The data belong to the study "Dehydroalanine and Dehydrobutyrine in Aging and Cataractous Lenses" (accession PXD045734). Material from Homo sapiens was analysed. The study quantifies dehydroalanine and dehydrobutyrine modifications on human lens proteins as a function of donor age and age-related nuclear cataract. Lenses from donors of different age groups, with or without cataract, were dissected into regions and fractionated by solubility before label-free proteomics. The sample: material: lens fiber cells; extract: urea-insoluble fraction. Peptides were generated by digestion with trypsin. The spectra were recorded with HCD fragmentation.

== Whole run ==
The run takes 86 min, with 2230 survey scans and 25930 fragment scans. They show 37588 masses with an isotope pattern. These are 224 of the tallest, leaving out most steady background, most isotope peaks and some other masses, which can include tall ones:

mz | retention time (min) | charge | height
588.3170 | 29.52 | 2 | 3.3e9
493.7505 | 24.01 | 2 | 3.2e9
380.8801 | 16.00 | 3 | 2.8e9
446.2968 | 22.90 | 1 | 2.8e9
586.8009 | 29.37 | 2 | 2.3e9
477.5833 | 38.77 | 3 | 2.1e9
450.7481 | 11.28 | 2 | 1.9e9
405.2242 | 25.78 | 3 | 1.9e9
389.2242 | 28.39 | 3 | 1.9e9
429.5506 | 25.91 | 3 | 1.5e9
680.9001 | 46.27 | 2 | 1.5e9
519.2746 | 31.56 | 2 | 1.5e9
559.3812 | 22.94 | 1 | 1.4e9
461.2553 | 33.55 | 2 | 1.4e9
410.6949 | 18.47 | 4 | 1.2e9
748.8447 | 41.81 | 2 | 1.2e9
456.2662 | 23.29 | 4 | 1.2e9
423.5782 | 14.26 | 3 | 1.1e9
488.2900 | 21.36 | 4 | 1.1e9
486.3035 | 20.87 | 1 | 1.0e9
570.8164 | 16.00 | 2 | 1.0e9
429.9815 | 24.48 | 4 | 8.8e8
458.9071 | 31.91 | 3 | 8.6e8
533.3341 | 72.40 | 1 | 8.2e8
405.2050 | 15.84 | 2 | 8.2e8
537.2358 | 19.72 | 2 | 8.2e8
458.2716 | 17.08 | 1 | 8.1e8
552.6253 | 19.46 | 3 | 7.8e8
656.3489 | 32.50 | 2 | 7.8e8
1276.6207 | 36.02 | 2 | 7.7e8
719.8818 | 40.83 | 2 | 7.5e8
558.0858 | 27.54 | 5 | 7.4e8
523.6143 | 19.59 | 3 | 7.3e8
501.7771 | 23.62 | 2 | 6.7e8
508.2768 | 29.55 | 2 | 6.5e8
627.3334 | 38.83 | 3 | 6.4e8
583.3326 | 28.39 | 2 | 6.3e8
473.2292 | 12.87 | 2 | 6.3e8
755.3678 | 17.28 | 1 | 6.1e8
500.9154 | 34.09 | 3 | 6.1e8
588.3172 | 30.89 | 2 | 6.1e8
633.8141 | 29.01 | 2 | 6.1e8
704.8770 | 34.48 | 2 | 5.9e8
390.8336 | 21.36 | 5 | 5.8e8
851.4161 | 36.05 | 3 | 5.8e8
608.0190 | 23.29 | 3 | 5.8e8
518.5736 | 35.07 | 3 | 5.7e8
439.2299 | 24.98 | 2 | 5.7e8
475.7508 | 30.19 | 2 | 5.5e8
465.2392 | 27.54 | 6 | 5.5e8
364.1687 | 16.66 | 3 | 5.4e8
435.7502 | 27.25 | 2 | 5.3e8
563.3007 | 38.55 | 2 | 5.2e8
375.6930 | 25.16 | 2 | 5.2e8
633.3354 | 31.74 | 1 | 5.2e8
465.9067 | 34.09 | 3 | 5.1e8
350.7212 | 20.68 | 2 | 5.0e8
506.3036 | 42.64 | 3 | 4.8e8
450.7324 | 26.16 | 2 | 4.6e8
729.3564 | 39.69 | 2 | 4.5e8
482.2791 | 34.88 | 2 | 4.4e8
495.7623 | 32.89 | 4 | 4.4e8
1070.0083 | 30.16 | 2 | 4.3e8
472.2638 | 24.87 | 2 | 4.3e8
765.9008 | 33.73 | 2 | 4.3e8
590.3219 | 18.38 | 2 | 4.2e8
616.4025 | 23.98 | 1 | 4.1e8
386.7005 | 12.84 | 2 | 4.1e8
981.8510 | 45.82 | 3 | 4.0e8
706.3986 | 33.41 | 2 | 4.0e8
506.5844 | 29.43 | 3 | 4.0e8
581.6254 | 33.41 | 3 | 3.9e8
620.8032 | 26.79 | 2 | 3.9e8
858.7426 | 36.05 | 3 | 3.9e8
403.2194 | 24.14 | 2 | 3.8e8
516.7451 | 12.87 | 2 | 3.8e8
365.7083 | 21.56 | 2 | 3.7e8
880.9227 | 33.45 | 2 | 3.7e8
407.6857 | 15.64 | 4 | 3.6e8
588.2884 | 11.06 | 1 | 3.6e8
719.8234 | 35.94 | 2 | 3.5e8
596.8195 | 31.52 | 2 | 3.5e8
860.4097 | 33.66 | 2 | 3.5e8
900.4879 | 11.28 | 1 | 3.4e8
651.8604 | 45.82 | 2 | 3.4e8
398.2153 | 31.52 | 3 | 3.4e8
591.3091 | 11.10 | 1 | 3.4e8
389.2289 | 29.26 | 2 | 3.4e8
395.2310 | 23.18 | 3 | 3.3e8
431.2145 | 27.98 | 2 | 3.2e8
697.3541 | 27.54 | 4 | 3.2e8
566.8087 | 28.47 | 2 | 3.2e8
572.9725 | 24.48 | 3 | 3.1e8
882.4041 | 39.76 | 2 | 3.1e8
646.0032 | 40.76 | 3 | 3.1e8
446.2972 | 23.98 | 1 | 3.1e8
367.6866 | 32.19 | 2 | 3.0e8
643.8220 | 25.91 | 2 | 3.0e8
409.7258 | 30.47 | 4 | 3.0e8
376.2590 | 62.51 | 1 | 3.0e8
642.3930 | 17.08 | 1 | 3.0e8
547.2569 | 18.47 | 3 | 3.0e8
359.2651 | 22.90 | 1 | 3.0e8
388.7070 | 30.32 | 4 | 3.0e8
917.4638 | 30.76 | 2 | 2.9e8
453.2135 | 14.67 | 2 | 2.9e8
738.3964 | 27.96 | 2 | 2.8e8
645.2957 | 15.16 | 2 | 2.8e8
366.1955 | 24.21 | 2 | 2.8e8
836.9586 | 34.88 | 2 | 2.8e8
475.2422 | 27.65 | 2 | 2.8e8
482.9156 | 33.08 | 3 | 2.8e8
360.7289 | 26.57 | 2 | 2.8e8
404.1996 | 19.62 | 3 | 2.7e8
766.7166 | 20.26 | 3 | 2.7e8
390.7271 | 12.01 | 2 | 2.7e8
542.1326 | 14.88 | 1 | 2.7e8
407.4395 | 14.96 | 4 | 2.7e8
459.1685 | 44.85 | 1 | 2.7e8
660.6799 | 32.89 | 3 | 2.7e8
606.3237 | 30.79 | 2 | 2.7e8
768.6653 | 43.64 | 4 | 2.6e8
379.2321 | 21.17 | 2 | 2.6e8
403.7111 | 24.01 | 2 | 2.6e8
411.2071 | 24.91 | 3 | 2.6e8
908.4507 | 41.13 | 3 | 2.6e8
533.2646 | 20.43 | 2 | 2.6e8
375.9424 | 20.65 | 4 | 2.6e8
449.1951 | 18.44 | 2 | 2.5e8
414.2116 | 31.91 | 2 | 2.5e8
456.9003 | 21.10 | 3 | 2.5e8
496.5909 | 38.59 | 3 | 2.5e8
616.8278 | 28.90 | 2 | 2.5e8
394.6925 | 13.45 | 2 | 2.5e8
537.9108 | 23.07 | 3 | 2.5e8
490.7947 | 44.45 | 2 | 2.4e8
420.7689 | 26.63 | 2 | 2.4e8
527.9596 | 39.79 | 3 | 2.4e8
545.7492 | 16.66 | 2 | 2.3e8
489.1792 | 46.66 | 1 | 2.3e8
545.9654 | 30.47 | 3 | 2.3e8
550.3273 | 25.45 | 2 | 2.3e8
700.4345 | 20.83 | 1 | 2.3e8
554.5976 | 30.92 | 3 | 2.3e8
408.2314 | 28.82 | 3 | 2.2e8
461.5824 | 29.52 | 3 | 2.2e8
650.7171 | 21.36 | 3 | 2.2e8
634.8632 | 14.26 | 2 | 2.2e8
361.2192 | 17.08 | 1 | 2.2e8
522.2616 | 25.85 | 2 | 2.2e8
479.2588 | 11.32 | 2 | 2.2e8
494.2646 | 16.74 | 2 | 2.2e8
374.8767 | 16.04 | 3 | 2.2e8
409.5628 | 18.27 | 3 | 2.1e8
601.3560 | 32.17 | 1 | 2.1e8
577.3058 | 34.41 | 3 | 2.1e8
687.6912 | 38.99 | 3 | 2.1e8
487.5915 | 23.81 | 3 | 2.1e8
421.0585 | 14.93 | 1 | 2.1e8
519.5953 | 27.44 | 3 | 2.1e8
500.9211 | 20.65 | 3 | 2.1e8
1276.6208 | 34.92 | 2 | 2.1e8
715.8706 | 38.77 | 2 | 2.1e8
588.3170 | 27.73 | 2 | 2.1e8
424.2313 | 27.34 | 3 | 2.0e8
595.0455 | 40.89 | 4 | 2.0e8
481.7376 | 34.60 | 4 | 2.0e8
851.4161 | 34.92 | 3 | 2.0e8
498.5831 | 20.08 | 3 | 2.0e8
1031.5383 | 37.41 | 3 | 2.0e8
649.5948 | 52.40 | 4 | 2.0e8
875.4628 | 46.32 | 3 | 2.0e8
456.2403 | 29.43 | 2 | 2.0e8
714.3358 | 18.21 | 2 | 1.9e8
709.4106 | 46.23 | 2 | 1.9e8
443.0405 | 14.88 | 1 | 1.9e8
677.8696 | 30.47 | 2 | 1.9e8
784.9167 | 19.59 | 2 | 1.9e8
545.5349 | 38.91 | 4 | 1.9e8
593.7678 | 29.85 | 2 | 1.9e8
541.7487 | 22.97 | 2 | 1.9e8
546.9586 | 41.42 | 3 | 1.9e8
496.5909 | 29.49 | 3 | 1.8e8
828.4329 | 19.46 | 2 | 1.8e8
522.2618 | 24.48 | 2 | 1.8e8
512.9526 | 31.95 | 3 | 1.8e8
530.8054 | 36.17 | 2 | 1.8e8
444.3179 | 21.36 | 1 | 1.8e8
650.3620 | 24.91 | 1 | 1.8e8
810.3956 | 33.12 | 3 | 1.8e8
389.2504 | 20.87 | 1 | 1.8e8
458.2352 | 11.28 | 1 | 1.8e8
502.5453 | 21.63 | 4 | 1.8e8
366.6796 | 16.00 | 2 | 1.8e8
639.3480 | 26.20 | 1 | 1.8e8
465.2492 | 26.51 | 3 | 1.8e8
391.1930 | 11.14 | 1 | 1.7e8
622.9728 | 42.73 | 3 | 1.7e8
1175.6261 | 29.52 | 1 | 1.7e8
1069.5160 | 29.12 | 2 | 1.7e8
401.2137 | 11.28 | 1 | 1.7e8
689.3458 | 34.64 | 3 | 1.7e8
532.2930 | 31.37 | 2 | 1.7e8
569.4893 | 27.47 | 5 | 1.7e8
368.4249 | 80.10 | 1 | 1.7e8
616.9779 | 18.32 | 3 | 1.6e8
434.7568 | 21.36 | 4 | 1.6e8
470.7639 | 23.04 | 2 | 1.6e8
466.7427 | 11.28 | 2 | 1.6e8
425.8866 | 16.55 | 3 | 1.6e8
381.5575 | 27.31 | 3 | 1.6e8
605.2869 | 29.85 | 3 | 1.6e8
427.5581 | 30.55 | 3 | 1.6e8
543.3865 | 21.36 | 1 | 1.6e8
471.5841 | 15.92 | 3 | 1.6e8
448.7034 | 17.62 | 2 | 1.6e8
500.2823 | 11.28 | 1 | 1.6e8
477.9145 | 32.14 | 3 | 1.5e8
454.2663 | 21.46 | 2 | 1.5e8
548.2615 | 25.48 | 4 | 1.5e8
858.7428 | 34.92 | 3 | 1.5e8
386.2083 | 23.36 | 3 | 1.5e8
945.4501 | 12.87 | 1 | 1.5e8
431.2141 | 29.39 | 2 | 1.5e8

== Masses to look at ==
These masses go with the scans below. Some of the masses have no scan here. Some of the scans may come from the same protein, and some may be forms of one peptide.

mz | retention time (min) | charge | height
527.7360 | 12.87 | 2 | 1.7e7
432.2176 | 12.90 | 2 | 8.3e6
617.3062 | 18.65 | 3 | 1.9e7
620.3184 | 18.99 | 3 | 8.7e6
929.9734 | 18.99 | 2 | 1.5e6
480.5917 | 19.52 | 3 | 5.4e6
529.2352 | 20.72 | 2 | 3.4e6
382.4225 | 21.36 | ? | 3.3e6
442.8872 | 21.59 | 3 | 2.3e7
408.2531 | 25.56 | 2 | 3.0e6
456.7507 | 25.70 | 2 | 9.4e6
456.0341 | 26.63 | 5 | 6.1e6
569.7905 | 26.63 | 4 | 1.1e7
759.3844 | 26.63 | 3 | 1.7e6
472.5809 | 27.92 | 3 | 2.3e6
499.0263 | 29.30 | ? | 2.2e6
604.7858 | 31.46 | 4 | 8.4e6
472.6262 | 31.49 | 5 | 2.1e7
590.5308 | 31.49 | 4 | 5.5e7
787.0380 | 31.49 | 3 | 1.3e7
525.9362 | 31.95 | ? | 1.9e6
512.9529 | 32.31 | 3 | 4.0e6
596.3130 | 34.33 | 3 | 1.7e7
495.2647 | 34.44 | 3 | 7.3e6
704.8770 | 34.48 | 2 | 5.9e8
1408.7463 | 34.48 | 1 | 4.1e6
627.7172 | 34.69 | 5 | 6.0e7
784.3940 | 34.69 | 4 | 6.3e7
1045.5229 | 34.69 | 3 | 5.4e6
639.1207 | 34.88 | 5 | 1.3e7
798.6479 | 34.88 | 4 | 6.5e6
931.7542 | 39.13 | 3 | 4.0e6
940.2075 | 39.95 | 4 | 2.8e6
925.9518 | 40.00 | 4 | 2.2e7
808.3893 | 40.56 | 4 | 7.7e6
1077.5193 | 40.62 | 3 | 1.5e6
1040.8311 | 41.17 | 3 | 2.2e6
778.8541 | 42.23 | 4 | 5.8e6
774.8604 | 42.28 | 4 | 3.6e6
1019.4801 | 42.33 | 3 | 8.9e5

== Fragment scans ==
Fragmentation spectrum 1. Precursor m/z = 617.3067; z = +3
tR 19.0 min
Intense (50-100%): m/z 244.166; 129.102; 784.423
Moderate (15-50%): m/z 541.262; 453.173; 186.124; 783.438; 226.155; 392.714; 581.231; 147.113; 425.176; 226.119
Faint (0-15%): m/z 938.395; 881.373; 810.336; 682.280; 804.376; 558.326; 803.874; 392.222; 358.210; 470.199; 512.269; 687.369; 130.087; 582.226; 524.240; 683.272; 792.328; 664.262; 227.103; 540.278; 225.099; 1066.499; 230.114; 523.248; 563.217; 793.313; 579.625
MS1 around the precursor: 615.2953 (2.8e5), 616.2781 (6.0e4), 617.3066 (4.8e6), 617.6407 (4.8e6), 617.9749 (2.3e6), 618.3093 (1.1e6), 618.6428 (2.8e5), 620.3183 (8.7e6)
Suggested sequence: [+43.0058]-ASDHQTQAGKPQSLNPK
Conf.: 0.80
Close rivals: none found
Peak assignments: {"y1-H2O": 129.102, "y1-NH3": 130.087, "y1": 147.113, "y2-H2O": 226.155, "y2": 244.166, "y3": 358.210, "y7^2": 392.222, "b9^2": 470.199, "internal PQSLN": 540.278, "y5": 558.326, "b5": 582.226, "b6": 683.272, "y7": 783.438, "b7-H2O": 793.313, "b15^2": 803.874, "b15^2 13C": 804.376}

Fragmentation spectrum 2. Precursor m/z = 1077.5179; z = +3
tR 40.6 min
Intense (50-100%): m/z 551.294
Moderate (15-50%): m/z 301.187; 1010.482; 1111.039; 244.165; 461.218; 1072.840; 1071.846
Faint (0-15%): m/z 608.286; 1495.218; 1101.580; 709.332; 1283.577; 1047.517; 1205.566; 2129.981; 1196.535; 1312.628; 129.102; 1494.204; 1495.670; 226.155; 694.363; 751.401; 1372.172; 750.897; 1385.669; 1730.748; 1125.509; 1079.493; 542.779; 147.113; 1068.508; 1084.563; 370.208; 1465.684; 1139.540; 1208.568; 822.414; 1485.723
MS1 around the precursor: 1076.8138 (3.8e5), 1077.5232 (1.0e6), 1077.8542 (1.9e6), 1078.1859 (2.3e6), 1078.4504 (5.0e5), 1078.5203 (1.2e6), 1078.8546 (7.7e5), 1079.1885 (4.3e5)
Suggested sequence: RYRLPSNVDQSALSC[+57.0215]SLSADGMLTFC[+57.0215]GPK
Conf.: 0.99
Close rivals: none found
Peak assignments: {"y1-H2O": 129.102, "y1": 147.113, "y2-H2O": 226.155, "y2": 244.165, "y3": 301.187, "y4": 461.218, "b9-NH3^2": 542.779, "b9^2": 551.294, "y5": 608.286, "b12^2": 694.363, "y6": 709.332, "b13^2": 750.897, "b13^2 13C": 751.401, "y7": 822.414, "y9": 1010.482, "precursor-NH3^3": 1071.846, "b9-NH3": 1084.563, "b9": 1101.580, "b20^2": 1111.039, "y10": 1125.509, "b21^2": 1139.540, "y11": 1196.535, "y12": 1283.577, "b25^2": 1385.669, "b26^2": 1465.684, "b27^2": 1494.204, "y16": 1730.748, "y20": 2129.981}

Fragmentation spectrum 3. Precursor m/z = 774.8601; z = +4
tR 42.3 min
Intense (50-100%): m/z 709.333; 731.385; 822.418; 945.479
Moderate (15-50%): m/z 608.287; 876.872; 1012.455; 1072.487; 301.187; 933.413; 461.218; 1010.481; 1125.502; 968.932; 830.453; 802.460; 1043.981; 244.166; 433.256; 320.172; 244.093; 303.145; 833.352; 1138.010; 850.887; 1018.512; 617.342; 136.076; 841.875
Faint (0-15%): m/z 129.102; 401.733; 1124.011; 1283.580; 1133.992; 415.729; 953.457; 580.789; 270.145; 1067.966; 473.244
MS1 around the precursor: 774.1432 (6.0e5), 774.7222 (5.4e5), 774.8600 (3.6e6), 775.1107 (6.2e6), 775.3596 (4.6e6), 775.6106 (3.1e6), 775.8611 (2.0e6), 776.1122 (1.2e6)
Suggested sequence: no reliable match

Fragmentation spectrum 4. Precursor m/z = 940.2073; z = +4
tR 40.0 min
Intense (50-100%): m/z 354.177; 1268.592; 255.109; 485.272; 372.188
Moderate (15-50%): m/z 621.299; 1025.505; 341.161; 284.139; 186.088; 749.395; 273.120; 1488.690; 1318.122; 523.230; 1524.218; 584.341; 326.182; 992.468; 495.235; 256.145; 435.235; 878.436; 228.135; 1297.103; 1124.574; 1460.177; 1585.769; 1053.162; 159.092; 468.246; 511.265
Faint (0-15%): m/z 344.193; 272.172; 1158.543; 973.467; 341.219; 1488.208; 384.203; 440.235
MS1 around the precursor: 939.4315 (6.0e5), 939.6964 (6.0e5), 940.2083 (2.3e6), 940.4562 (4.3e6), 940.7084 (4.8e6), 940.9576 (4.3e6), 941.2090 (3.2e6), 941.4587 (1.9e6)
Suggested sequence: [+57.0215]-AGSVLVQAGPWVGYEQANC[+57.0215]KGEQFVFEKGEYPR
Conf.: 0.75
Close rivals: none found
Peak assignments: {"imm W": 159.092, "b2": 186.088, "internal VQ": 228.135, "b3-H2O": 255.109, "internal PW-CO": 256.145, "y2": 272.172, "b3": 273.120, "internal PW": 284.139, "internal GPW": 341.161, "internal LVQ": 341.219, "a4": 344.193, "b4-H2O": 354.177, "b4": 372.188, "y3": 435.235, "b5": 485.272, "b6": 584.341, "y5": 621.299, "y6": 749.395, "y7": 878.436, "y24^3": 973.467, "y25^3": 992.468, "y8": 1025.505, "y9": 1124.574, "y19^2": 1158.543, "y21^2": 1268.592, "y22^2": 1318.122, "y25^2": 1488.208, "y13": 1585.769}

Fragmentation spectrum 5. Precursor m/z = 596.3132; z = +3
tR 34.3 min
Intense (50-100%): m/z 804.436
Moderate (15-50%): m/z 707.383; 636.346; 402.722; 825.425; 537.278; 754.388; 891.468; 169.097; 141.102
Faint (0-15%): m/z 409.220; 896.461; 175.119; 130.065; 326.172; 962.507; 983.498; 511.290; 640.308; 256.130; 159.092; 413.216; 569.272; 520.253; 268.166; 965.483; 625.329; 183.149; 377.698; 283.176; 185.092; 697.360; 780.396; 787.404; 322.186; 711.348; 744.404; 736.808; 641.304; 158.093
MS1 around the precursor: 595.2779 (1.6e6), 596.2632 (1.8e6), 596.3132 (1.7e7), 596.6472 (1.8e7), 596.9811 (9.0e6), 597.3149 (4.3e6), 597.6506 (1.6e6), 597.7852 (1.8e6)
Suggested sequence: [+57.0215]-KPIDWGAASPAVQSFR
Conf.: 0.65
Close rivals: K[+57.0215]PIDWGAASPAVQSFR (0.05)
Peak assignments for the leading candidate: {"internal PA-CO": 141.102, "y1-NH3": 158.093, "imm W": 159.092, "internal PA": 169.097, "y1": 175.119, "internal SP": 185.092, "internal ASP": 256.130, "internal PAV": 268.166, "b2": 283.176, "y2": 322.186, "internal PID": 326.172, "b6^2": 377.698, "y7^2": 402.722, "y3": 409.220, "b7^2": 413.216, "b4": 511.290, "y4-NH3": 520.253, "y4": 537.278, "internal PIDWG": 569.272, "y5": 636.346, "internal PIDWGA": 640.308, "b5": 697.360, "y6": 707.383, "b6": 754.388, "y7-NH3": 787.404, "y7": 804.436, "b7": 825.425, "y8": 891.468, "b8": 896.461, "y9": 962.507, "b9-H2O": 965.483, "b9": 983.498}

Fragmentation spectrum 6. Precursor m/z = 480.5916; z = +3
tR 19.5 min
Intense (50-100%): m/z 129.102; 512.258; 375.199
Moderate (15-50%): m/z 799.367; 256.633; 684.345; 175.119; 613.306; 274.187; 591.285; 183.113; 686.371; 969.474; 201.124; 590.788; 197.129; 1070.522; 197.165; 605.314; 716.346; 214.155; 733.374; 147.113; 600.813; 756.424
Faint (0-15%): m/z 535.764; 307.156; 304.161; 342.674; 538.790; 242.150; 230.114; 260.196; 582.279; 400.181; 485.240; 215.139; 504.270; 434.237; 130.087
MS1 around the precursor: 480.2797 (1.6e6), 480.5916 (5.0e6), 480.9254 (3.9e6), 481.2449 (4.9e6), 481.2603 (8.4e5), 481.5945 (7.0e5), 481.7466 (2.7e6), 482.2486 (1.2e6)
Suggested sequence: KIQTGLDATHAER
Conf.: 0.99
Close rivals: none found
Peak assignments: {"y1": 175.119, "internal IQ-CO": 214.155, "internal QT": 230.114, "internal IQ": 242.150, "y4^2": 256.633, "y2": 304.161, "y5^2": 307.156, "y6^2": 342.674, "y3": 375.199, "y9^2": 485.240, "y4": 512.258, "y10^2": 535.764, "y11-H2O^2": 590.788, "y11-NH3^2": 591.285, "y5": 613.306, "y6": 684.345, "b7": 756.424, "y7": 799.367, "y9": 969.474, "y10": 1070.522}

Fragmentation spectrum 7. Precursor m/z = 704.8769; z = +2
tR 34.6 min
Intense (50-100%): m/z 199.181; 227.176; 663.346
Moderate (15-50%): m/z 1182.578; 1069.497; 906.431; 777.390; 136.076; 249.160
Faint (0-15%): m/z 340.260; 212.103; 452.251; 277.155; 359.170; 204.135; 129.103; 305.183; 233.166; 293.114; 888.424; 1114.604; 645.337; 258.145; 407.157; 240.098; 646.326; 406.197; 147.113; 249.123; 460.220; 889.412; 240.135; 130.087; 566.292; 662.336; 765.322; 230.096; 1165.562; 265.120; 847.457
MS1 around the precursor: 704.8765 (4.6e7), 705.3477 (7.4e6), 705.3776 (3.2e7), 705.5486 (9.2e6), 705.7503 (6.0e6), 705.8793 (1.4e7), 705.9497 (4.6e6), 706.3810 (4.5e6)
Suggested sequence: IILYENPNFTGK
Conf.: 0.99
Close rivals: none found
Peak assignments: {"y1-H2O": 129.103, "y1-NH3": 130.087, "imm Y": 136.076, "y1": 147.113, "a2": 199.181, "y2": 204.135, "internal NP": 212.103, "b2": 227.176, "internal FT": 249.123, "internal LY-CO": 249.160, "internal YE-CO": 265.120, "internal LY": 277.155, "internal YE": 293.114, "y3": 305.183, "b3": 340.260, "internal PNF": 359.170, "internal LYE": 406.197, "internal YEN": 407.157, "y4": 452.251, "internal PNFT": 460.220, "y5": 566.292, "y6-H2O": 645.337, "y6-NH3": 646.326, "y6": 663.346, "y7": 777.390, "y8-H2O": 888.424, "y8-NH3": 889.412, "y8": 906.431, "y9": 1069.497, "y10-NH3": 1165.562, "y10": 1182.578}

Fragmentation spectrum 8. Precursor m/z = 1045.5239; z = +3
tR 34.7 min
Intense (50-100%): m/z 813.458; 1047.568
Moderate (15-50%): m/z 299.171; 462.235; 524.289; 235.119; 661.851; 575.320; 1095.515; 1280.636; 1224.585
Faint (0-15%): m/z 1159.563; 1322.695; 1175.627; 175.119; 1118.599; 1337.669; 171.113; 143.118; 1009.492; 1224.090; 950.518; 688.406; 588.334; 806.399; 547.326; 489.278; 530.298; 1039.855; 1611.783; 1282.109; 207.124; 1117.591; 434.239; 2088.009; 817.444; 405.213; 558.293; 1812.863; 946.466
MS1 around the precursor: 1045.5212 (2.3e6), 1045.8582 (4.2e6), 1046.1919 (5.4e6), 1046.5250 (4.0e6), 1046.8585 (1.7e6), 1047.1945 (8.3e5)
Suggested sequence: GLQYLLEKGDYKDSSDFGAPHPQVQSVR
Conf.: 0.99
Close rivals: none found
Peak assignments: {"a2": 143.118, "b2": 171.113, "y1": 175.119, "internal PH-CO": 207.124, "internal PH": 235.119, "b3": 299.171, "internal LQY": 405.213, "a4": 434.239, "b4": 462.235, "y4": 489.278, "y9^2": 524.289, "a5": 547.326, "b5-NH3": 558.293, "b5": 575.320, "y12^2": 661.851, "b6": 688.406, "y15^2": 806.399, "y7": 813.458, "b7": 817.444, "y8": 950.518, "y18^2": 1009.492, "precursor-NH3^3": 1039.855, "y9": 1047.568, "y20^2": 1095.515, "b10": 1117.591, "y10": 1118.599, "y21^2": 1159.563, "y11": 1175.627, "y22^2": 1224.090, "y22^2 13C": 1224.585, "y12": 1322.695, "y15": 1611.783, "b16": 1812.863, "b19": 2088.009}

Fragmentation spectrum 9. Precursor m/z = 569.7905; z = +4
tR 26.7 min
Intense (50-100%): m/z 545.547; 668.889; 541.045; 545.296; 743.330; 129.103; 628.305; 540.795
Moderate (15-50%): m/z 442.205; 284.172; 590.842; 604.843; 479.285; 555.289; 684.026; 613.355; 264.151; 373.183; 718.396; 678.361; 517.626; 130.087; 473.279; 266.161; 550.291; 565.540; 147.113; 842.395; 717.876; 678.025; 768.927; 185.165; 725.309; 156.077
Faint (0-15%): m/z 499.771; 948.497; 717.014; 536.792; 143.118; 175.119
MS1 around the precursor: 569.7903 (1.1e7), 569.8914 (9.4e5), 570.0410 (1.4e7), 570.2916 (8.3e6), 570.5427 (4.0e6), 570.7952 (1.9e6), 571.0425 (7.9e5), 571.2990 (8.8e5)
Suggested sequence: RTDS[+79.9663]LSSLRPIKVDSQEHK
Conf.: 0.85
Close rivals: RTDSLS[+79.9663]SLRPIKVDSQEHK (0.05)
Peak assignments for the leading candidate: {"y1-H2O": 129.103, "y1-NH3": 130.087, "y1": 147.113, "y2-H2O": 266.161, "y2": 284.172, "b3": 373.183, "b4-H3PO4": 442.205, "b9-H3PO4^2": 499.771, "precursor-H3PO4^4": 545.296, "precursor-H3PO4^4 13C": 545.547, "b14^3": 550.291, "b5-H3PO4": 555.289, "b11-H3PO4^2": 604.843, "y5": 628.305, "b12-H3PO4^2": 668.889, "b12^2": 717.876, "y6": 743.330, "y13^2": 768.927, "y7": 842.395}

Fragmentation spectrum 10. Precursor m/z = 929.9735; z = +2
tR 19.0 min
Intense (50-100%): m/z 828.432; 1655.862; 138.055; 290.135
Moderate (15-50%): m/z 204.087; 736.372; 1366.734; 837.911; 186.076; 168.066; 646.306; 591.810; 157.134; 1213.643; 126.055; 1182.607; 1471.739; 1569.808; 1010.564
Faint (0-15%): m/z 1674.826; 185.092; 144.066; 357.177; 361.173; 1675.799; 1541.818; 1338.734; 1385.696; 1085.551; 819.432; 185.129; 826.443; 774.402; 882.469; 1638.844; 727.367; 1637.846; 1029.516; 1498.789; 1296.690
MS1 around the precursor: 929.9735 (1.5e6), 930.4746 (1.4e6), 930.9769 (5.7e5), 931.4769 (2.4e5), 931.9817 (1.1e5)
Suggested sequence: unidentified

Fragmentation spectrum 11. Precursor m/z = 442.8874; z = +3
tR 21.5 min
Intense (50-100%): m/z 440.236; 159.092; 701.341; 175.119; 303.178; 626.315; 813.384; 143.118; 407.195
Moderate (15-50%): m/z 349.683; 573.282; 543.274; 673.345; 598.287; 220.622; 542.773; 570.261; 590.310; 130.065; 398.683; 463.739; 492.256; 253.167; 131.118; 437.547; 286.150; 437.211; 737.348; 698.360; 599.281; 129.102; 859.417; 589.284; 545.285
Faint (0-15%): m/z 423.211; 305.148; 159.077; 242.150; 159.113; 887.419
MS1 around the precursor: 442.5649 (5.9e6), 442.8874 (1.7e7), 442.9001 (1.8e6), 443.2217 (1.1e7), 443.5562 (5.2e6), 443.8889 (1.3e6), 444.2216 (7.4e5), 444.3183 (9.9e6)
Suggested sequence: IRD[+57.0215]MQWHQR
Conf.: 0.30
Close rivals: [+57.0215]-IRDMQWHQR (0.25); IRDM[+57.0215]QWHQR (0.15)
Peak assignments for the leading candidate: {"imm W": 159.092, "y1": 175.119, "y3^2": 220.622, "b2-NH3": 253.167, "y2-NH3": 286.150, "y2": 303.178, "y4-NH3^2": 305.148, "y3-NH3": 423.211, "precursor-NH3^3": 437.211, "precursor-NH3^3 13C": 437.547, "y3": 440.236, "a4": 545.285, "b4": 573.282, "y8-H2O^2": 598.287, "y4": 626.315, "a5": 673.345, "b5": 701.341, "y5-NH3": 737.348, "b6": 887.419}

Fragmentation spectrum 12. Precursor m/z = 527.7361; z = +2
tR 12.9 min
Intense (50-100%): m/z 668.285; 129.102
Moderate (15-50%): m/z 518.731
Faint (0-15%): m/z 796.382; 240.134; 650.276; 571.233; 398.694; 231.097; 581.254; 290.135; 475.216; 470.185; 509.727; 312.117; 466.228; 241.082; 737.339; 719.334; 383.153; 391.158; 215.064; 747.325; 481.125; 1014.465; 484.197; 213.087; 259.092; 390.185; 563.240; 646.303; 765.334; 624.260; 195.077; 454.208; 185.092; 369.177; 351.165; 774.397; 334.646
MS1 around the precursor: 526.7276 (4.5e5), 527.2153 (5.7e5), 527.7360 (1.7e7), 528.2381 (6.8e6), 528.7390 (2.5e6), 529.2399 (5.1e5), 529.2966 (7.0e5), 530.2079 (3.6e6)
Suggested sequence: not identified

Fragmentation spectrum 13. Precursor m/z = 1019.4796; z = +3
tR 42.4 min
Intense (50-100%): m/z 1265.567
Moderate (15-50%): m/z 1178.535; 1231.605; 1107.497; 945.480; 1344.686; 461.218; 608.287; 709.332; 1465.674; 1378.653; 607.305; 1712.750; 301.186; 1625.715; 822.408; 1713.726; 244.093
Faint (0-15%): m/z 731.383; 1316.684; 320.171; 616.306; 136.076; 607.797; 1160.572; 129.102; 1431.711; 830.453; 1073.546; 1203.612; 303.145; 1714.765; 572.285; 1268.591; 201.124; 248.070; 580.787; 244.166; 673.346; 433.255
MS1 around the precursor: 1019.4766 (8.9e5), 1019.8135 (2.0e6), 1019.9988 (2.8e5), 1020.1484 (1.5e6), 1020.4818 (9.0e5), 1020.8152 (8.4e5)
Against scan 2, the neutral mass is about 174.11 Da lighter. The peaks in common include that scan's y2, y3, y4, y5, y6 and y7.
Suggested sequence: YRLPSNVDQSALSC[+57.0215]SLSAD[-18.0106]GMLTFC[+57.0215]GPK
Conf.: 0.85
Close rivals: none found
Peak assignments: {"y1-H2O": 129.102, "imm Y": 136.076, "internal LS": 201.124, "internal DQ": 244.093, "y2": 244.166, "internal SC[+57.0215]": 248.070, "y3": 301.186, "b2-NH3": 303.145, "b2": 320.171, "b3": 433.255, "y4": 461.218, "b10^2": 580.787, "b11-H2O^2": 607.305, "b11-NH3^2": 607.797, "y5": 608.287, "b11^2": 616.306, "y6": 709.332, "b6": 731.383, "y7": 822.408, "b7": 830.453, "b8": 945.480, "b9": 1073.546, "y10": 1107.497, "b10": 1160.572, "y11": 1178.535, "a11": 1203.612, "b11": 1231.605, "y12": 1265.567, "b12": 1344.686, "y13": 1378.653, "b13": 1431.711, "y14": 1465.674, "y15": 1625.715, "y16": 1712.750}

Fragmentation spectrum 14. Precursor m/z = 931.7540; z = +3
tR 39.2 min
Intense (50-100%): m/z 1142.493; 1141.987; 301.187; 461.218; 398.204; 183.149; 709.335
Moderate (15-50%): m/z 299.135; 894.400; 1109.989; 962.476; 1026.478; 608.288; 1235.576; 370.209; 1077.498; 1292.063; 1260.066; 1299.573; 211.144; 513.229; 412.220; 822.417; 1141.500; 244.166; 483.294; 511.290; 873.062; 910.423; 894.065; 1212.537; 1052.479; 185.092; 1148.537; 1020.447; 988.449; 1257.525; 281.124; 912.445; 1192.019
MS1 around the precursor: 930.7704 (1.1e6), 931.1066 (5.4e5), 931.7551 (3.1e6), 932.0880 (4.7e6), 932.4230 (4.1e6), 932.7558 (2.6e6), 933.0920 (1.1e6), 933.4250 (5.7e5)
Suggested sequence: unidentified

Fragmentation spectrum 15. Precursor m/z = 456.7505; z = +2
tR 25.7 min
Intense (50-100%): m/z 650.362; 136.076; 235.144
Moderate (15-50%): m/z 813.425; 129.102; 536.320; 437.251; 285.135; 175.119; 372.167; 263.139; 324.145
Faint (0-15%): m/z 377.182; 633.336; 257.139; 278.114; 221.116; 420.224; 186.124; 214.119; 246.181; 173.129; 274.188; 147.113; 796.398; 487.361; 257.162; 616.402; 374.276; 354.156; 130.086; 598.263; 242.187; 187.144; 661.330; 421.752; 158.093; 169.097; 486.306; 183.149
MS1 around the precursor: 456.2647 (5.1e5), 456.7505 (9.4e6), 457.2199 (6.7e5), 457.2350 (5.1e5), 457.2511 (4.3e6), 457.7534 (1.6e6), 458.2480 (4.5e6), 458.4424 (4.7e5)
Suggested sequence: VYNVYVR
Conf.: 0.99
Close rivals: none found
Peak assignments: {"imm Y": 136.076, "y1-NH3": 158.093, "y1": 175.119, "internal NV-CO": 186.124, "internal NV": 214.119, "a2": 235.144, "y2-NH3": 257.162, "b2": 263.139, "y2": 274.188, "internal YN": 278.114, "b3": 377.182, "y3-NH3": 420.224, "y3": 437.251, "y4": 536.320, "y5-NH3": 633.336, "y5": 650.362, "y6-NH3": 796.398, "y6": 813.425}

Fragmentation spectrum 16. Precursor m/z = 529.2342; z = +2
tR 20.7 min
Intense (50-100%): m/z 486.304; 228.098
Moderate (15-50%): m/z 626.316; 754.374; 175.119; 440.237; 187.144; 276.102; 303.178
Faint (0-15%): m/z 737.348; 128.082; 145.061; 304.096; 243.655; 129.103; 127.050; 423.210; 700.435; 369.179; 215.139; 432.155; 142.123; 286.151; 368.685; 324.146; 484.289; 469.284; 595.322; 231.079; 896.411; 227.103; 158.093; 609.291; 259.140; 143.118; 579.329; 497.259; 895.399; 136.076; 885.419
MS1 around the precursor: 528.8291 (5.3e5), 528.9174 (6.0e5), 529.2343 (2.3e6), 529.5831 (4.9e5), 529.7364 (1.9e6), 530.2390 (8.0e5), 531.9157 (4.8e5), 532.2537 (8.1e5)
Suggested sequence: [+57.0215]-DMQWHQR
Conf.: 0.85
Close rivals: none found
Peak assignments: {"a1": 145.061, "y1-NH3": 158.093, "y1": 175.119, "a2": 276.102, "y2-NH3": 286.151, "y2": 303.178, "b2": 304.096, "internal WH": 324.146, "y5-NH3^2": 369.179, "y3-NH3": 423.210, "b3": 432.155, "y3": 440.237, "y4-NH3": 609.291, "y4": 626.316, "y5-NH3": 737.348, "y5": 754.374, "y6": 885.419}

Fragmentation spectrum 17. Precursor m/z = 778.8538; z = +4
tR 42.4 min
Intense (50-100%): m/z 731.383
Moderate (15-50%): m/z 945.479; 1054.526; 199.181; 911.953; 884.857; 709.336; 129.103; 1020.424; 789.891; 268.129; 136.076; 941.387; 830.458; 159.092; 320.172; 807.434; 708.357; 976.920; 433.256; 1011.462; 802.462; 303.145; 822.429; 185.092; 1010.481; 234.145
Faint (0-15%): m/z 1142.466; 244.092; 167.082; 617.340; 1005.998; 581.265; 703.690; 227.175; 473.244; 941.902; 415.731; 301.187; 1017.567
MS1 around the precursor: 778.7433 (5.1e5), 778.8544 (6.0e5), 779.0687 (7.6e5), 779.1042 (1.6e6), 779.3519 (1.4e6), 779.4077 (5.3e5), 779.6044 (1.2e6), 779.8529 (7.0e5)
Relative to scan 13, the neutral mass is about 55.97 Da heavier. Recurring here: scan 13's b2, b3, b6, b7, b8, y3 and y6.
Suggested sequence: YRLPSNVDQSALSC[+57.0215]SLSADGMLTFC[+57.0215]GPK + a potassium ion in place of a proton (+37.956 Da) (site open)
Conf.: 0.90
Close rivals: none found
Peak assignments: {"y1-H2O": 129.103, "imm Y": 136.076, "internal PS-H2O": 167.082, "internal PS": 185.092, "internal DQ": 244.092, "y3": 301.187, "b2-NH3": 303.145, "b2": 320.172, "b7^2": 415.731, "b3": 433.256, "b8^2": 473.244, "b5": 617.340, "y6": 709.336, "b6": 731.383, "a7": 802.462, "b7": 830.458, "y16^2": 884.857, "b8": 945.479, "y18^2": 976.920, "y9": 1010.481}

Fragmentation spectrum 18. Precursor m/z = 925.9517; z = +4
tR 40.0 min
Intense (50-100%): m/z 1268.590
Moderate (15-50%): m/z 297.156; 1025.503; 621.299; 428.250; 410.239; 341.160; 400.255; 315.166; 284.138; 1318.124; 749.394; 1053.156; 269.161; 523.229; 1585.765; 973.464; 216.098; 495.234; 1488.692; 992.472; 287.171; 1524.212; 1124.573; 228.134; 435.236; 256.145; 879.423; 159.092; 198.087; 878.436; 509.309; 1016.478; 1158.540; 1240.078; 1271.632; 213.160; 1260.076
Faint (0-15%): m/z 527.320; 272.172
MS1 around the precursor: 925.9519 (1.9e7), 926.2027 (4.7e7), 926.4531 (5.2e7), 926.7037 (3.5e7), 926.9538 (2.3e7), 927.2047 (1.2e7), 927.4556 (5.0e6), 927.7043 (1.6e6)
Suggested sequence: AGSVLVQAGPWVGYEQANC[+57.0215]KGEQFVFEKGEYPR
Conf.: 0.99
Close rivals: none found
Peak assignments: {"imm W": 159.092, "b3-H2O": 198.087, "internal VL": 213.160, "b3": 216.098, "internal VQ": 228.134, "internal PW-CO": 256.145, "y2": 272.172, "internal PW": 284.138, "a4": 287.171, "b4-H2O": 297.156, "b4": 315.166, "internal GPW": 341.160, "a5": 400.255, "b5-H2O": 410.239, "b5": 428.250, "y3": 435.236, "b6-H2O": 509.309, "b6": 527.320, "y5": 621.299, "y6": 749.394, "y7": 878.436, "y24^3": 973.464, "y25^3": 992.472, "y8": 1025.503, "y9": 1124.573, "y19^2": 1158.540, "y20^2": 1240.078, "y21-NH3^2": 1260.076, "y21^2": 1268.590, "y10": 1271.632, "y22^2": 1318.124, "y13": 1585.765}

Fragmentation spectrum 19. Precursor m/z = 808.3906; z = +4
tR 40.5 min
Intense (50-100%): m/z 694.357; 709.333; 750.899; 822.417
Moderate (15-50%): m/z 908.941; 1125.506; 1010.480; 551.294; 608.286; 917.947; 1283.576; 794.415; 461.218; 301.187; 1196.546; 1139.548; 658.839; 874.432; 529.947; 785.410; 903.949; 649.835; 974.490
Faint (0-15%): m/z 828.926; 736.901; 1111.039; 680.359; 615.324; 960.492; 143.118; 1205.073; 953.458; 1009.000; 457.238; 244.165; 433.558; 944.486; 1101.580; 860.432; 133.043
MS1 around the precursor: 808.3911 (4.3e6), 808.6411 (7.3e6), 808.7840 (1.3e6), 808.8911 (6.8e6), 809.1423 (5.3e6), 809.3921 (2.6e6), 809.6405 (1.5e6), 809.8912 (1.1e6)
The same neutral mass as scan 2, at another charge and at about the same time. Recurring here: scan 2's y4, y5, y6, y7, y9, y10, y11 and y12.
Suggested sequence: RYRLPSNVDQSALSC[+57.0215]SLSADGMLTFC[+57.0215]GPK
Conf.: 0.99
Close rivals: none found
Peak assignments: {"imm C(cam)": 133.043, "y2": 244.165, "y3": 301.187, "y4": 461.218, "b14^3": 529.947, "b9^2": 551.294, "y5": 608.286, "b10^2": 615.324, "b11-H2O^2": 649.835, "b11^2": 658.839, "b12^2": 694.357, "y6": 709.333, "b13^2": 750.899, "b14-H2O^2": 785.410, "b14^2": 794.415, "y7": 822.417, "b15^2": 874.432, "b16-H2O^2": 908.941, "b16^2": 917.947, "y8": 953.458, "b17^2": 974.490, "b18-H2O^2": 1009.000, "y9": 1010.480, "b9": 1101.580, "b20^2": 1111.039, "y10": 1125.506, "b21^2": 1139.548, "y11": 1196.546, "b22^2": 1205.073, "y12": 1283.576}

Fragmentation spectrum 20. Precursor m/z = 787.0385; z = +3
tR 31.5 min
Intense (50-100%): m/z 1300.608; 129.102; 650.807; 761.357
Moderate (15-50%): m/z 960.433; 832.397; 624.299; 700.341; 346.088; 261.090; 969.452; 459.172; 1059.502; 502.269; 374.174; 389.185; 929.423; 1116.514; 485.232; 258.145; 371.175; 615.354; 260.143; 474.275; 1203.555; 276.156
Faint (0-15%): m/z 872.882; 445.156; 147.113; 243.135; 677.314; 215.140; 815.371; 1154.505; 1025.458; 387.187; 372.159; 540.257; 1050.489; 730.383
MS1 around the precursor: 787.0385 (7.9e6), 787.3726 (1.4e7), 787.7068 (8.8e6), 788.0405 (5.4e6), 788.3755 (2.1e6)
Suggested sequence: KMEIIDDDVPSFHAHGYQEK
Conf.: 0.99
Close rivals: none found
Peak assignments: {"y1-H2O": 129.102, "y1": 147.113, "internal EI-CO": 215.140, "internal EI": 243.135, "y2-H2O": 258.145, "b2": 260.143, "internal ME": 261.090, "y2": 276.156, "internal DDD": 346.088, "b3-H2O": 371.175, "b3-NH3": 372.159, "internal MEI": 374.174, "y3-NH3": 387.187, "b3": 389.185, "internal DDDV": 445.156, "internal IDDD": 459.172, "a4": 474.275, "y8^2": 485.232, "b4": 502.269, "internal PSFHA": 540.257, "b5": 615.354, "y5": 624.299, "y11^2": 650.807, "internal PSFHAH": 677.314, "y12^2": 700.341, "b6": 730.383, "y6": 761.357, "y14^2": 815.371, "y7": 832.397, "y15^2": 872.882, "y16^2": 929.423, "b8": 960.433, "y8": 969.452, "y18^2": 1050.489, "b9": 1059.502, "y9": 1116.514, "y10": 1203.555, "y11": 1300.608}

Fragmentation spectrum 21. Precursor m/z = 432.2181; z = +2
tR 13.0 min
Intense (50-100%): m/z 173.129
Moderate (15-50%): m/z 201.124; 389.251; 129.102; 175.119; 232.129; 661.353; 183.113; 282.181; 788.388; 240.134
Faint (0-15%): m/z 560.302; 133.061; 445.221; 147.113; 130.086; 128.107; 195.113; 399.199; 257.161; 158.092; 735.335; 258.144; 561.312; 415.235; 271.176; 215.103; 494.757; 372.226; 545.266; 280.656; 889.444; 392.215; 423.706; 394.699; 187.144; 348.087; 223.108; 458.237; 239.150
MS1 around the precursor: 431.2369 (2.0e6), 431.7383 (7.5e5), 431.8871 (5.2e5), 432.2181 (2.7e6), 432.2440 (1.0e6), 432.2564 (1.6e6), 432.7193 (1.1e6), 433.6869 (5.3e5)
Suggested sequence: no confident match

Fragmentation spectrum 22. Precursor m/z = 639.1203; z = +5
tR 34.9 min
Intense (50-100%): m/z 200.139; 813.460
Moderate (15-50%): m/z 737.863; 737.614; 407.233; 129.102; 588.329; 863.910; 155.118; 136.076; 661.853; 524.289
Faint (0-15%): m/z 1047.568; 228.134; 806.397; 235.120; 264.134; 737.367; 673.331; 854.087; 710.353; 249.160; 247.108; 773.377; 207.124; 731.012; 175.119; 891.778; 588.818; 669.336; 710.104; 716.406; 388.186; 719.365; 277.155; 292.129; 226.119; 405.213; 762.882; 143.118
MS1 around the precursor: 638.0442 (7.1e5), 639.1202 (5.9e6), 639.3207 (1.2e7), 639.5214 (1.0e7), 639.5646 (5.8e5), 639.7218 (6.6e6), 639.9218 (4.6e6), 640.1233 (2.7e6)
Against scan 8, the neutral mass is about 57.02 Da heavier. Shared peaks include that scan's y1, y7, y9, y9^2, y12^2 and y15^2. Shifted by that mass: that scan's b2 to 228.134.
Suggested sequence: [+57.0215]-GLQYLLEKGDYKDSSDFGAPHPQVQSVR
Conf.: 0.60
Close rivals: none found
Peak assignments: {"imm Y": 136.076, "y1": 175.119, "a2": 200.139, "internal PH-CO": 207.124, "internal PQ": 226.119, "b2": 228.134, "internal PH": 235.120, "internal YL-CO": 249.160, "internal QY-CO": 264.134, "internal YL": 277.155, "internal QY": 292.129, "internal LQY": 405.213, "y7^2": 407.233, "y9^2": 524.289, "y12^2": 661.853, "b11^2": 669.336, "y18^3": 673.331, "y6": 716.406, "y13^2": 719.365, "y14^2": 762.882, "y21^3": 773.377, "y15^2": 806.397, "y7": 813.460, "y23^3": 854.087, "y16^2": 863.910, "y24^3": 891.778, "y9": 1047.568}

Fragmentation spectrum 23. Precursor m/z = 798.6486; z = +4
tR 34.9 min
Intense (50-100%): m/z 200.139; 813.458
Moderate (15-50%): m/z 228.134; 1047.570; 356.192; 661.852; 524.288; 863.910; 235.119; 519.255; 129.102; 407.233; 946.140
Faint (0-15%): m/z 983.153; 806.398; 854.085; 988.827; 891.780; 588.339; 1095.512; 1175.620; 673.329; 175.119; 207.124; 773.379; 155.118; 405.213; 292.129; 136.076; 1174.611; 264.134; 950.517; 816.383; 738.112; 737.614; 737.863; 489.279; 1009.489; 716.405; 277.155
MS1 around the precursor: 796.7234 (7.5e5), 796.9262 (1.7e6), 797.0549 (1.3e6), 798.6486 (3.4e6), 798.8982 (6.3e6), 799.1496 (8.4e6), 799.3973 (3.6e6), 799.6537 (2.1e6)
Relative to scan 8, the neutral mass is about 57.02 Da heavier. The peaks in common include that scan's y8, y9, y9^2, y11, y12^2, y15^2, y18^2 and y20^2. Moved by the same mass: that scan's b2 to 228.134, b3 to 356.192, b4 to 519.255, b10 to 1174.611.
Suggested sequence: [+57.0215]-GLQYLLEKGDYKDSSDFGAPHPQVQSVR
Conf.: 0.70
Close rivals: none found
Peak assignments: {"imm Y": 136.076, "y1": 175.119, "a2": 200.139, "internal PH-CO": 207.124, "b2": 228.134, "internal PH": 235.119, "internal QY-CO": 264.134, "internal YL": 277.155, "internal QY": 292.129, "b3": 356.192, "internal LQY": 405.213, "y7^2": 407.233, "y4": 489.279, "b4": 519.255, "y9^2": 524.288, "y12^2": 661.852, "y18^3": 673.329, "y6": 716.405, "y21^3": 773.379, "y15^2": 806.398, "y7": 813.458, "y23^3": 854.085, "y16^2": 863.910, "y24^3": 891.780, "y25^3": 946.140, "y8": 950.517, "y26^3": 988.827, "y18^2": 1009.489, "y9": 1047.570, "y20^2": 1095.512, "b10": 1174.611, "y11": 1175.620}

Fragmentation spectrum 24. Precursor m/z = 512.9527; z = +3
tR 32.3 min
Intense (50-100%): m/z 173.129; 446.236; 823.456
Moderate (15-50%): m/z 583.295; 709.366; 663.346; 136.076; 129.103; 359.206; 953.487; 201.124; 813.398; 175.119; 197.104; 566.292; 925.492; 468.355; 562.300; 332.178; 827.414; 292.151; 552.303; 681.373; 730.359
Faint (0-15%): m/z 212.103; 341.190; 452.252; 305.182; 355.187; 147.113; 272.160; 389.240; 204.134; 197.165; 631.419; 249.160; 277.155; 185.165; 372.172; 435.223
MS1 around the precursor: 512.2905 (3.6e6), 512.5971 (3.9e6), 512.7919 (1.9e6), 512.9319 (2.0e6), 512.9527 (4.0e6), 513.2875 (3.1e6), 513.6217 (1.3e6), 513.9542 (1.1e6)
Relative to scan 7, the neutral mass is about 128.10 Da heavier. Recurring here: scan 7's y1, y2, y3, y4, y5 and y6. Moved by the same mass: scan 7's b3 to 468.355 (b4 here).
Suggested sequence: KIILYENPNFTGK
Conf.: 0.99
Close rivals: none found
Peak assignments: {"y1-H2O": 129.103, "imm Y": 136.076, "y1": 147.113, "y2": 204.134, "y3": 305.182, "y6^2": 332.178, "y4-NH3": 435.223, "y4": 452.252, "b4": 468.355, "y5": 566.292, "b5": 631.419, "y6": 663.346}

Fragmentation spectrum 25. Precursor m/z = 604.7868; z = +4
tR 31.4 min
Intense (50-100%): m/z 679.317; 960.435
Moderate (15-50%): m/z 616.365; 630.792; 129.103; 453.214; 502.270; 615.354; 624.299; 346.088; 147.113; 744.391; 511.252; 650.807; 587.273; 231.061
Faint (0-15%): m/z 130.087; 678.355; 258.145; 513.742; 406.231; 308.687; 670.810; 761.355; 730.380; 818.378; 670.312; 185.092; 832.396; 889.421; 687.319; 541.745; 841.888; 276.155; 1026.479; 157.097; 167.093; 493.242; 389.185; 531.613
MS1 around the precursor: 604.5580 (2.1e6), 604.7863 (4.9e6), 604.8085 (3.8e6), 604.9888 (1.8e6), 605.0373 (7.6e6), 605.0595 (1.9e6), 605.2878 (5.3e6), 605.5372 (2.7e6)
Suggested sequence: KMEIIDDDVPSFH[+57.0215]AHGYQEK
Conf.: 0.40
Close rivals: KMEIIDDDVPSFHAH[+57.0215]GYQEK (0.35)
Peak assignments for the leading candidate: {"y1-H2O": 129.103, "y1-NH3": 130.087, "y1": 147.113, "internal PS-CO": 157.097, "internal PS": 185.092, "internal DD": 231.061, "y2-H2O": 258.145, "y2": 276.155, "internal DDD": 346.088, "b3": 389.185, "y11^3": 453.214, "b4": 502.270, "y8^2": 513.742, "y9^2": 587.273, "b5": 615.354, "y5": 624.299, "y10^2": 630.792, "y11-H2O^2": 670.312, "y11-NH3^2": 670.810, "y11^2": 679.317, "b12-NH3^2": 687.319, "b6": 730.380, "y6": 761.355, "y7": 832.396, "b8": 960.435, "y8": 1026.479}

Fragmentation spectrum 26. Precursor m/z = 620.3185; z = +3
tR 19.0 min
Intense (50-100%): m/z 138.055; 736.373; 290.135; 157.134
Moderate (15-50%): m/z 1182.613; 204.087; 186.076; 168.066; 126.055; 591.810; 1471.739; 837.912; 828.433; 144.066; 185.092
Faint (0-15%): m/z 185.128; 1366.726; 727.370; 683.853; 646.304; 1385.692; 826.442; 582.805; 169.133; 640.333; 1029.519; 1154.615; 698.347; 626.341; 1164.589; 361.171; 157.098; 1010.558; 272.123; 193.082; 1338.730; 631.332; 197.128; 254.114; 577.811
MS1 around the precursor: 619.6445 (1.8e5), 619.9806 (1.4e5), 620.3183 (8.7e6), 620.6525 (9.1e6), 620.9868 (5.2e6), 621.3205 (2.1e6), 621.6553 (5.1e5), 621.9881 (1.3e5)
Suggested sequence: AIPVS[+203.0794]REEKPTSAPSS
Conf.: 0.20
Close rivals: AIPVSREEKPTS[+203.0794]APSS (0.10)
Peak assignments for the leading candidate: {"a2": 157.134, "b2": 185.128, "y2": 193.082, "y3-H2O": 272.123, "y3": 290.135, "y4": 361.171, "y7": 646.304, "y14^2": 837.912}

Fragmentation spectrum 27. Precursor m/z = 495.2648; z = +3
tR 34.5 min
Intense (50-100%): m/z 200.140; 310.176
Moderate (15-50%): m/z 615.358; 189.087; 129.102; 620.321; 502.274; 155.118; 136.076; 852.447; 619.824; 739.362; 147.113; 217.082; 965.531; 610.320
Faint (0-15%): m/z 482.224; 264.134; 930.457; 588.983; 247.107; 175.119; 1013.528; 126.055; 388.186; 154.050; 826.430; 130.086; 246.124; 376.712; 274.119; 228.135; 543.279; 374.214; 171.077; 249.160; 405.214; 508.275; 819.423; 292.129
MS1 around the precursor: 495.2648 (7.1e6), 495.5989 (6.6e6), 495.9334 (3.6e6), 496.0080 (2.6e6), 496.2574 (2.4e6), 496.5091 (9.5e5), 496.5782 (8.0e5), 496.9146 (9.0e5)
Suggested sequence: [+57.0215]-GLQYLLEKGDYK
Conf.: 0.70
Close rivals: none found
Peak assignments: {"y1-H2O": 129.102, "y1-NH3": 130.086, "imm Y": 136.076, "y1": 147.113, "a2": 200.140, "b2": 228.135, "internal QY-CO": 264.134, "internal QY": 292.129, "y2": 310.176, "internal LQY": 405.214, "y4": 482.224, "y5": 610.320, "y10-H2O^2": 619.824, "y10-NH3^2": 620.321, "y6": 739.362, "y7": 852.447, "y8": 965.531}

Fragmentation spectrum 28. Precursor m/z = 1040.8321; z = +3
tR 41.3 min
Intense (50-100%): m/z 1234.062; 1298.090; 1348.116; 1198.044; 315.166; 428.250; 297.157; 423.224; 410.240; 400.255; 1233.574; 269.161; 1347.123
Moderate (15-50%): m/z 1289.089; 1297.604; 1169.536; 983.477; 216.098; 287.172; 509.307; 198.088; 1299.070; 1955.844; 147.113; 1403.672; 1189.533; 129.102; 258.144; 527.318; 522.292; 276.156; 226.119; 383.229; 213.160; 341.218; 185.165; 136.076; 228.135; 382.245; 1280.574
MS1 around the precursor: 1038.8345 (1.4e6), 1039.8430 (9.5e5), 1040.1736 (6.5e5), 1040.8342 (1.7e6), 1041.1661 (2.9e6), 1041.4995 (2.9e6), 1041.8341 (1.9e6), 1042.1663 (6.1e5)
Suggested sequence: AGSVLVQAGPWVGYEQANC[+57.0215]KGEQFVFEK + a sodium ion in place of a proton (+21.982 Da) (site open)
Conf.: 0.40
Close rivals: none found
Peak assignments: {"y1-H2O": 129.102, "imm Y": 136.076, "y1": 147.113, "internal VL-CO": 185.165, "b3-H2O": 198.088, "internal VL": 213.160, "b3": 216.098, "internal AGP": 226.119, "internal VQ": 228.135, "y2-H2O": 258.144, "y2": 276.156, "a4": 287.172, "b4-H2O": 297.157, "b4": 315.166, "internal LVQ": 341.218, "a5": 400.255, "b5-H2O": 410.240, "y3": 423.224, "b5": 428.250, "b6-H2O": 509.307, "y4": 522.292, "b6": 527.318, "y8": 983.477, "y19^2": 1169.536, "y20-NH3^2": 1189.533, "y20^2": 1198.044, "y21^2": 1233.574, "y22-NH3^2": 1289.089, "y22^2": 1297.604, "y23^2": 1347.123, "y24^2": 1403.672, "y16": 1955.844}

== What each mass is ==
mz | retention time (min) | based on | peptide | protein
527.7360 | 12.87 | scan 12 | unknown | -
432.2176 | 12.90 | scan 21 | unknown | -
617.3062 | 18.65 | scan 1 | [+43.0058]-ASDHQTQAGKPQSLNPK (uncertain) | CRYBB2, if the peptide is right
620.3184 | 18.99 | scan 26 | AIPVS[+203.0794]REEKPTSAPSS (only a guess) | CRYAA, if the peptide is right
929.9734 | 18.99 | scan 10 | unknown | -
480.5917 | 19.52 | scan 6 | KIQTGLDATHAER | CRYAA
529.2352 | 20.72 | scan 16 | [+57.0215]-DMQWHQR | CRYBB2
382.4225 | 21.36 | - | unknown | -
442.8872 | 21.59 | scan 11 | IRD[+57.0215]MQWHQR (only a guess) | CRYBB2, if the peptide is right
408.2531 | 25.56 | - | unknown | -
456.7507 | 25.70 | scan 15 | VYNVYVR | IFNGR1
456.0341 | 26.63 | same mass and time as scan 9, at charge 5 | RTDS[+79.9663]LSSLRPIKVDSQEHK (site uncertain) | CRYBB2
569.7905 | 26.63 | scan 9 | RTDS[+79.9663]LSSLRPIKVDSQEHK (site uncertain) | CRYBB2
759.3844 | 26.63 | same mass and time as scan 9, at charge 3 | RTDS[+79.9663]LSSLRPIKVDSQEHK (site uncertain) | CRYBB2
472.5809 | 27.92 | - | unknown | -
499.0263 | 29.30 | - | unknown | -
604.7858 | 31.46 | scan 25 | KMEIIDDDVPSFH[+57.0215]AHGYQEK (only a guess) | CRYBB2, if the peptide is right
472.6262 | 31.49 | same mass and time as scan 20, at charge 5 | KMEIIDDDVPSFHAHGYQEK | CRYBB2
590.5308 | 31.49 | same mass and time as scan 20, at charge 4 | KMEIIDDDVPSFHAHGYQEK | CRYBB2
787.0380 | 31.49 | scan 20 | KMEIIDDDVPSFHAHGYQEK | CRYBB2
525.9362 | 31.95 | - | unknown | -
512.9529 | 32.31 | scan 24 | KIILYENPNFTGK | CRYBB2
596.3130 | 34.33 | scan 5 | [+57.0215]-KPIDWGAASPAVQSFR (uncertain) | CRYGS, if the peptide is right
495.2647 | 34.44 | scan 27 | [+57.0215]-GLQYLLEKGDYK (uncertain) | CRYBB2, if the peptide is right
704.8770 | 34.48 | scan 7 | IILYENPNFTGK | CRYBB2
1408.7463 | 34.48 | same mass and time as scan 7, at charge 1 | IILYENPNFTGK | CRYBB2
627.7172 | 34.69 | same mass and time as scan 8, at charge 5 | GLQYLLEKGDYKDSSDFGAPHPQVQSVR | CRYBB2
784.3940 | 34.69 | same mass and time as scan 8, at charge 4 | GLQYLLEKGDYKDSSDFGAPHPQVQSVR | CRYBB2
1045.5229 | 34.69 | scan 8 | GLQYLLEKGDYKDSSDFGAPHPQVQSVR | CRYBB2
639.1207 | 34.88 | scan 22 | [+57.0215]-GLQYLLEKGDYKDSSDFGAPHPQVQSVR (uncertain) | CRYBB2, if the peptide is right
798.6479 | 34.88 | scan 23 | [+57.0215]-GLQYLLEKGDYKDSSDFGAPHPQVQSVR (uncertain) | CRYBB2, if the peptide is right
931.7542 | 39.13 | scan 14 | unknown | -
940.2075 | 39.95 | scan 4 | [+57.0215]-AGSVLVQAGPWVGYEQANC[+57.0215]KGEQFVFEKGEYPR (uncertain) | CRYBB2, if the peptide is right
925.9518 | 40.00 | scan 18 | AGSVLVQAGPWVGYEQANC[+57.0215]KGEQFVFEKGEYPR | CRYBB2
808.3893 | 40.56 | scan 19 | RYRLPSNVDQSALSC[+57.0215]SLSADGMLTFC[+57.0215]GPK | CRYAA
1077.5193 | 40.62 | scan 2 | RYRLPSNVDQSALSC[+57.0215]SLSADGMLTFC[+57.0215]GPK | CRYAA
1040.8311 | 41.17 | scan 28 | AGSVLVQAGPWVGYEQANC[+57.0215]KGEQFVFEK and a sodium ion in place of a proton (+21.982 Da), position not fixed by the fragments (only a guess) | CRYBB2, if the peptide is right
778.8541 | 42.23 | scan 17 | YRLPSNVDQSALSC[+57.0215]SLSADGMLTFC[+57.0215]GPK with a potassium ion in place of a proton (+37.956 Da) (unlocalised) | CRYAA
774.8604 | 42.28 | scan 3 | unknown | -
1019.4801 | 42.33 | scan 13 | YRLPSNVDQSALSC[+57.0215]SLSAD[-18.0106]GMLTFC[+57.0215]GPK | CRYAA

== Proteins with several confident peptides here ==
- Scans 2, 6, 13, 17 and 19: 3 peptides of Alpha-crystallin A chain (CRYAA, P02489). These scans cover residues 117-157 of its 173 residues. Scan 26 may belong here too.
- Scans 7, 8, 9, 16, 18, 20 and 24: 7 peptides of Beta-crystallin B2 (CRYBB2, P43320). These scans cover residues 49-81, 90-140, 161-188 and 192-198 of its 205 residues. Scans 1, 4, 11, 22, 23, 25, 27 and 28 may belong here too.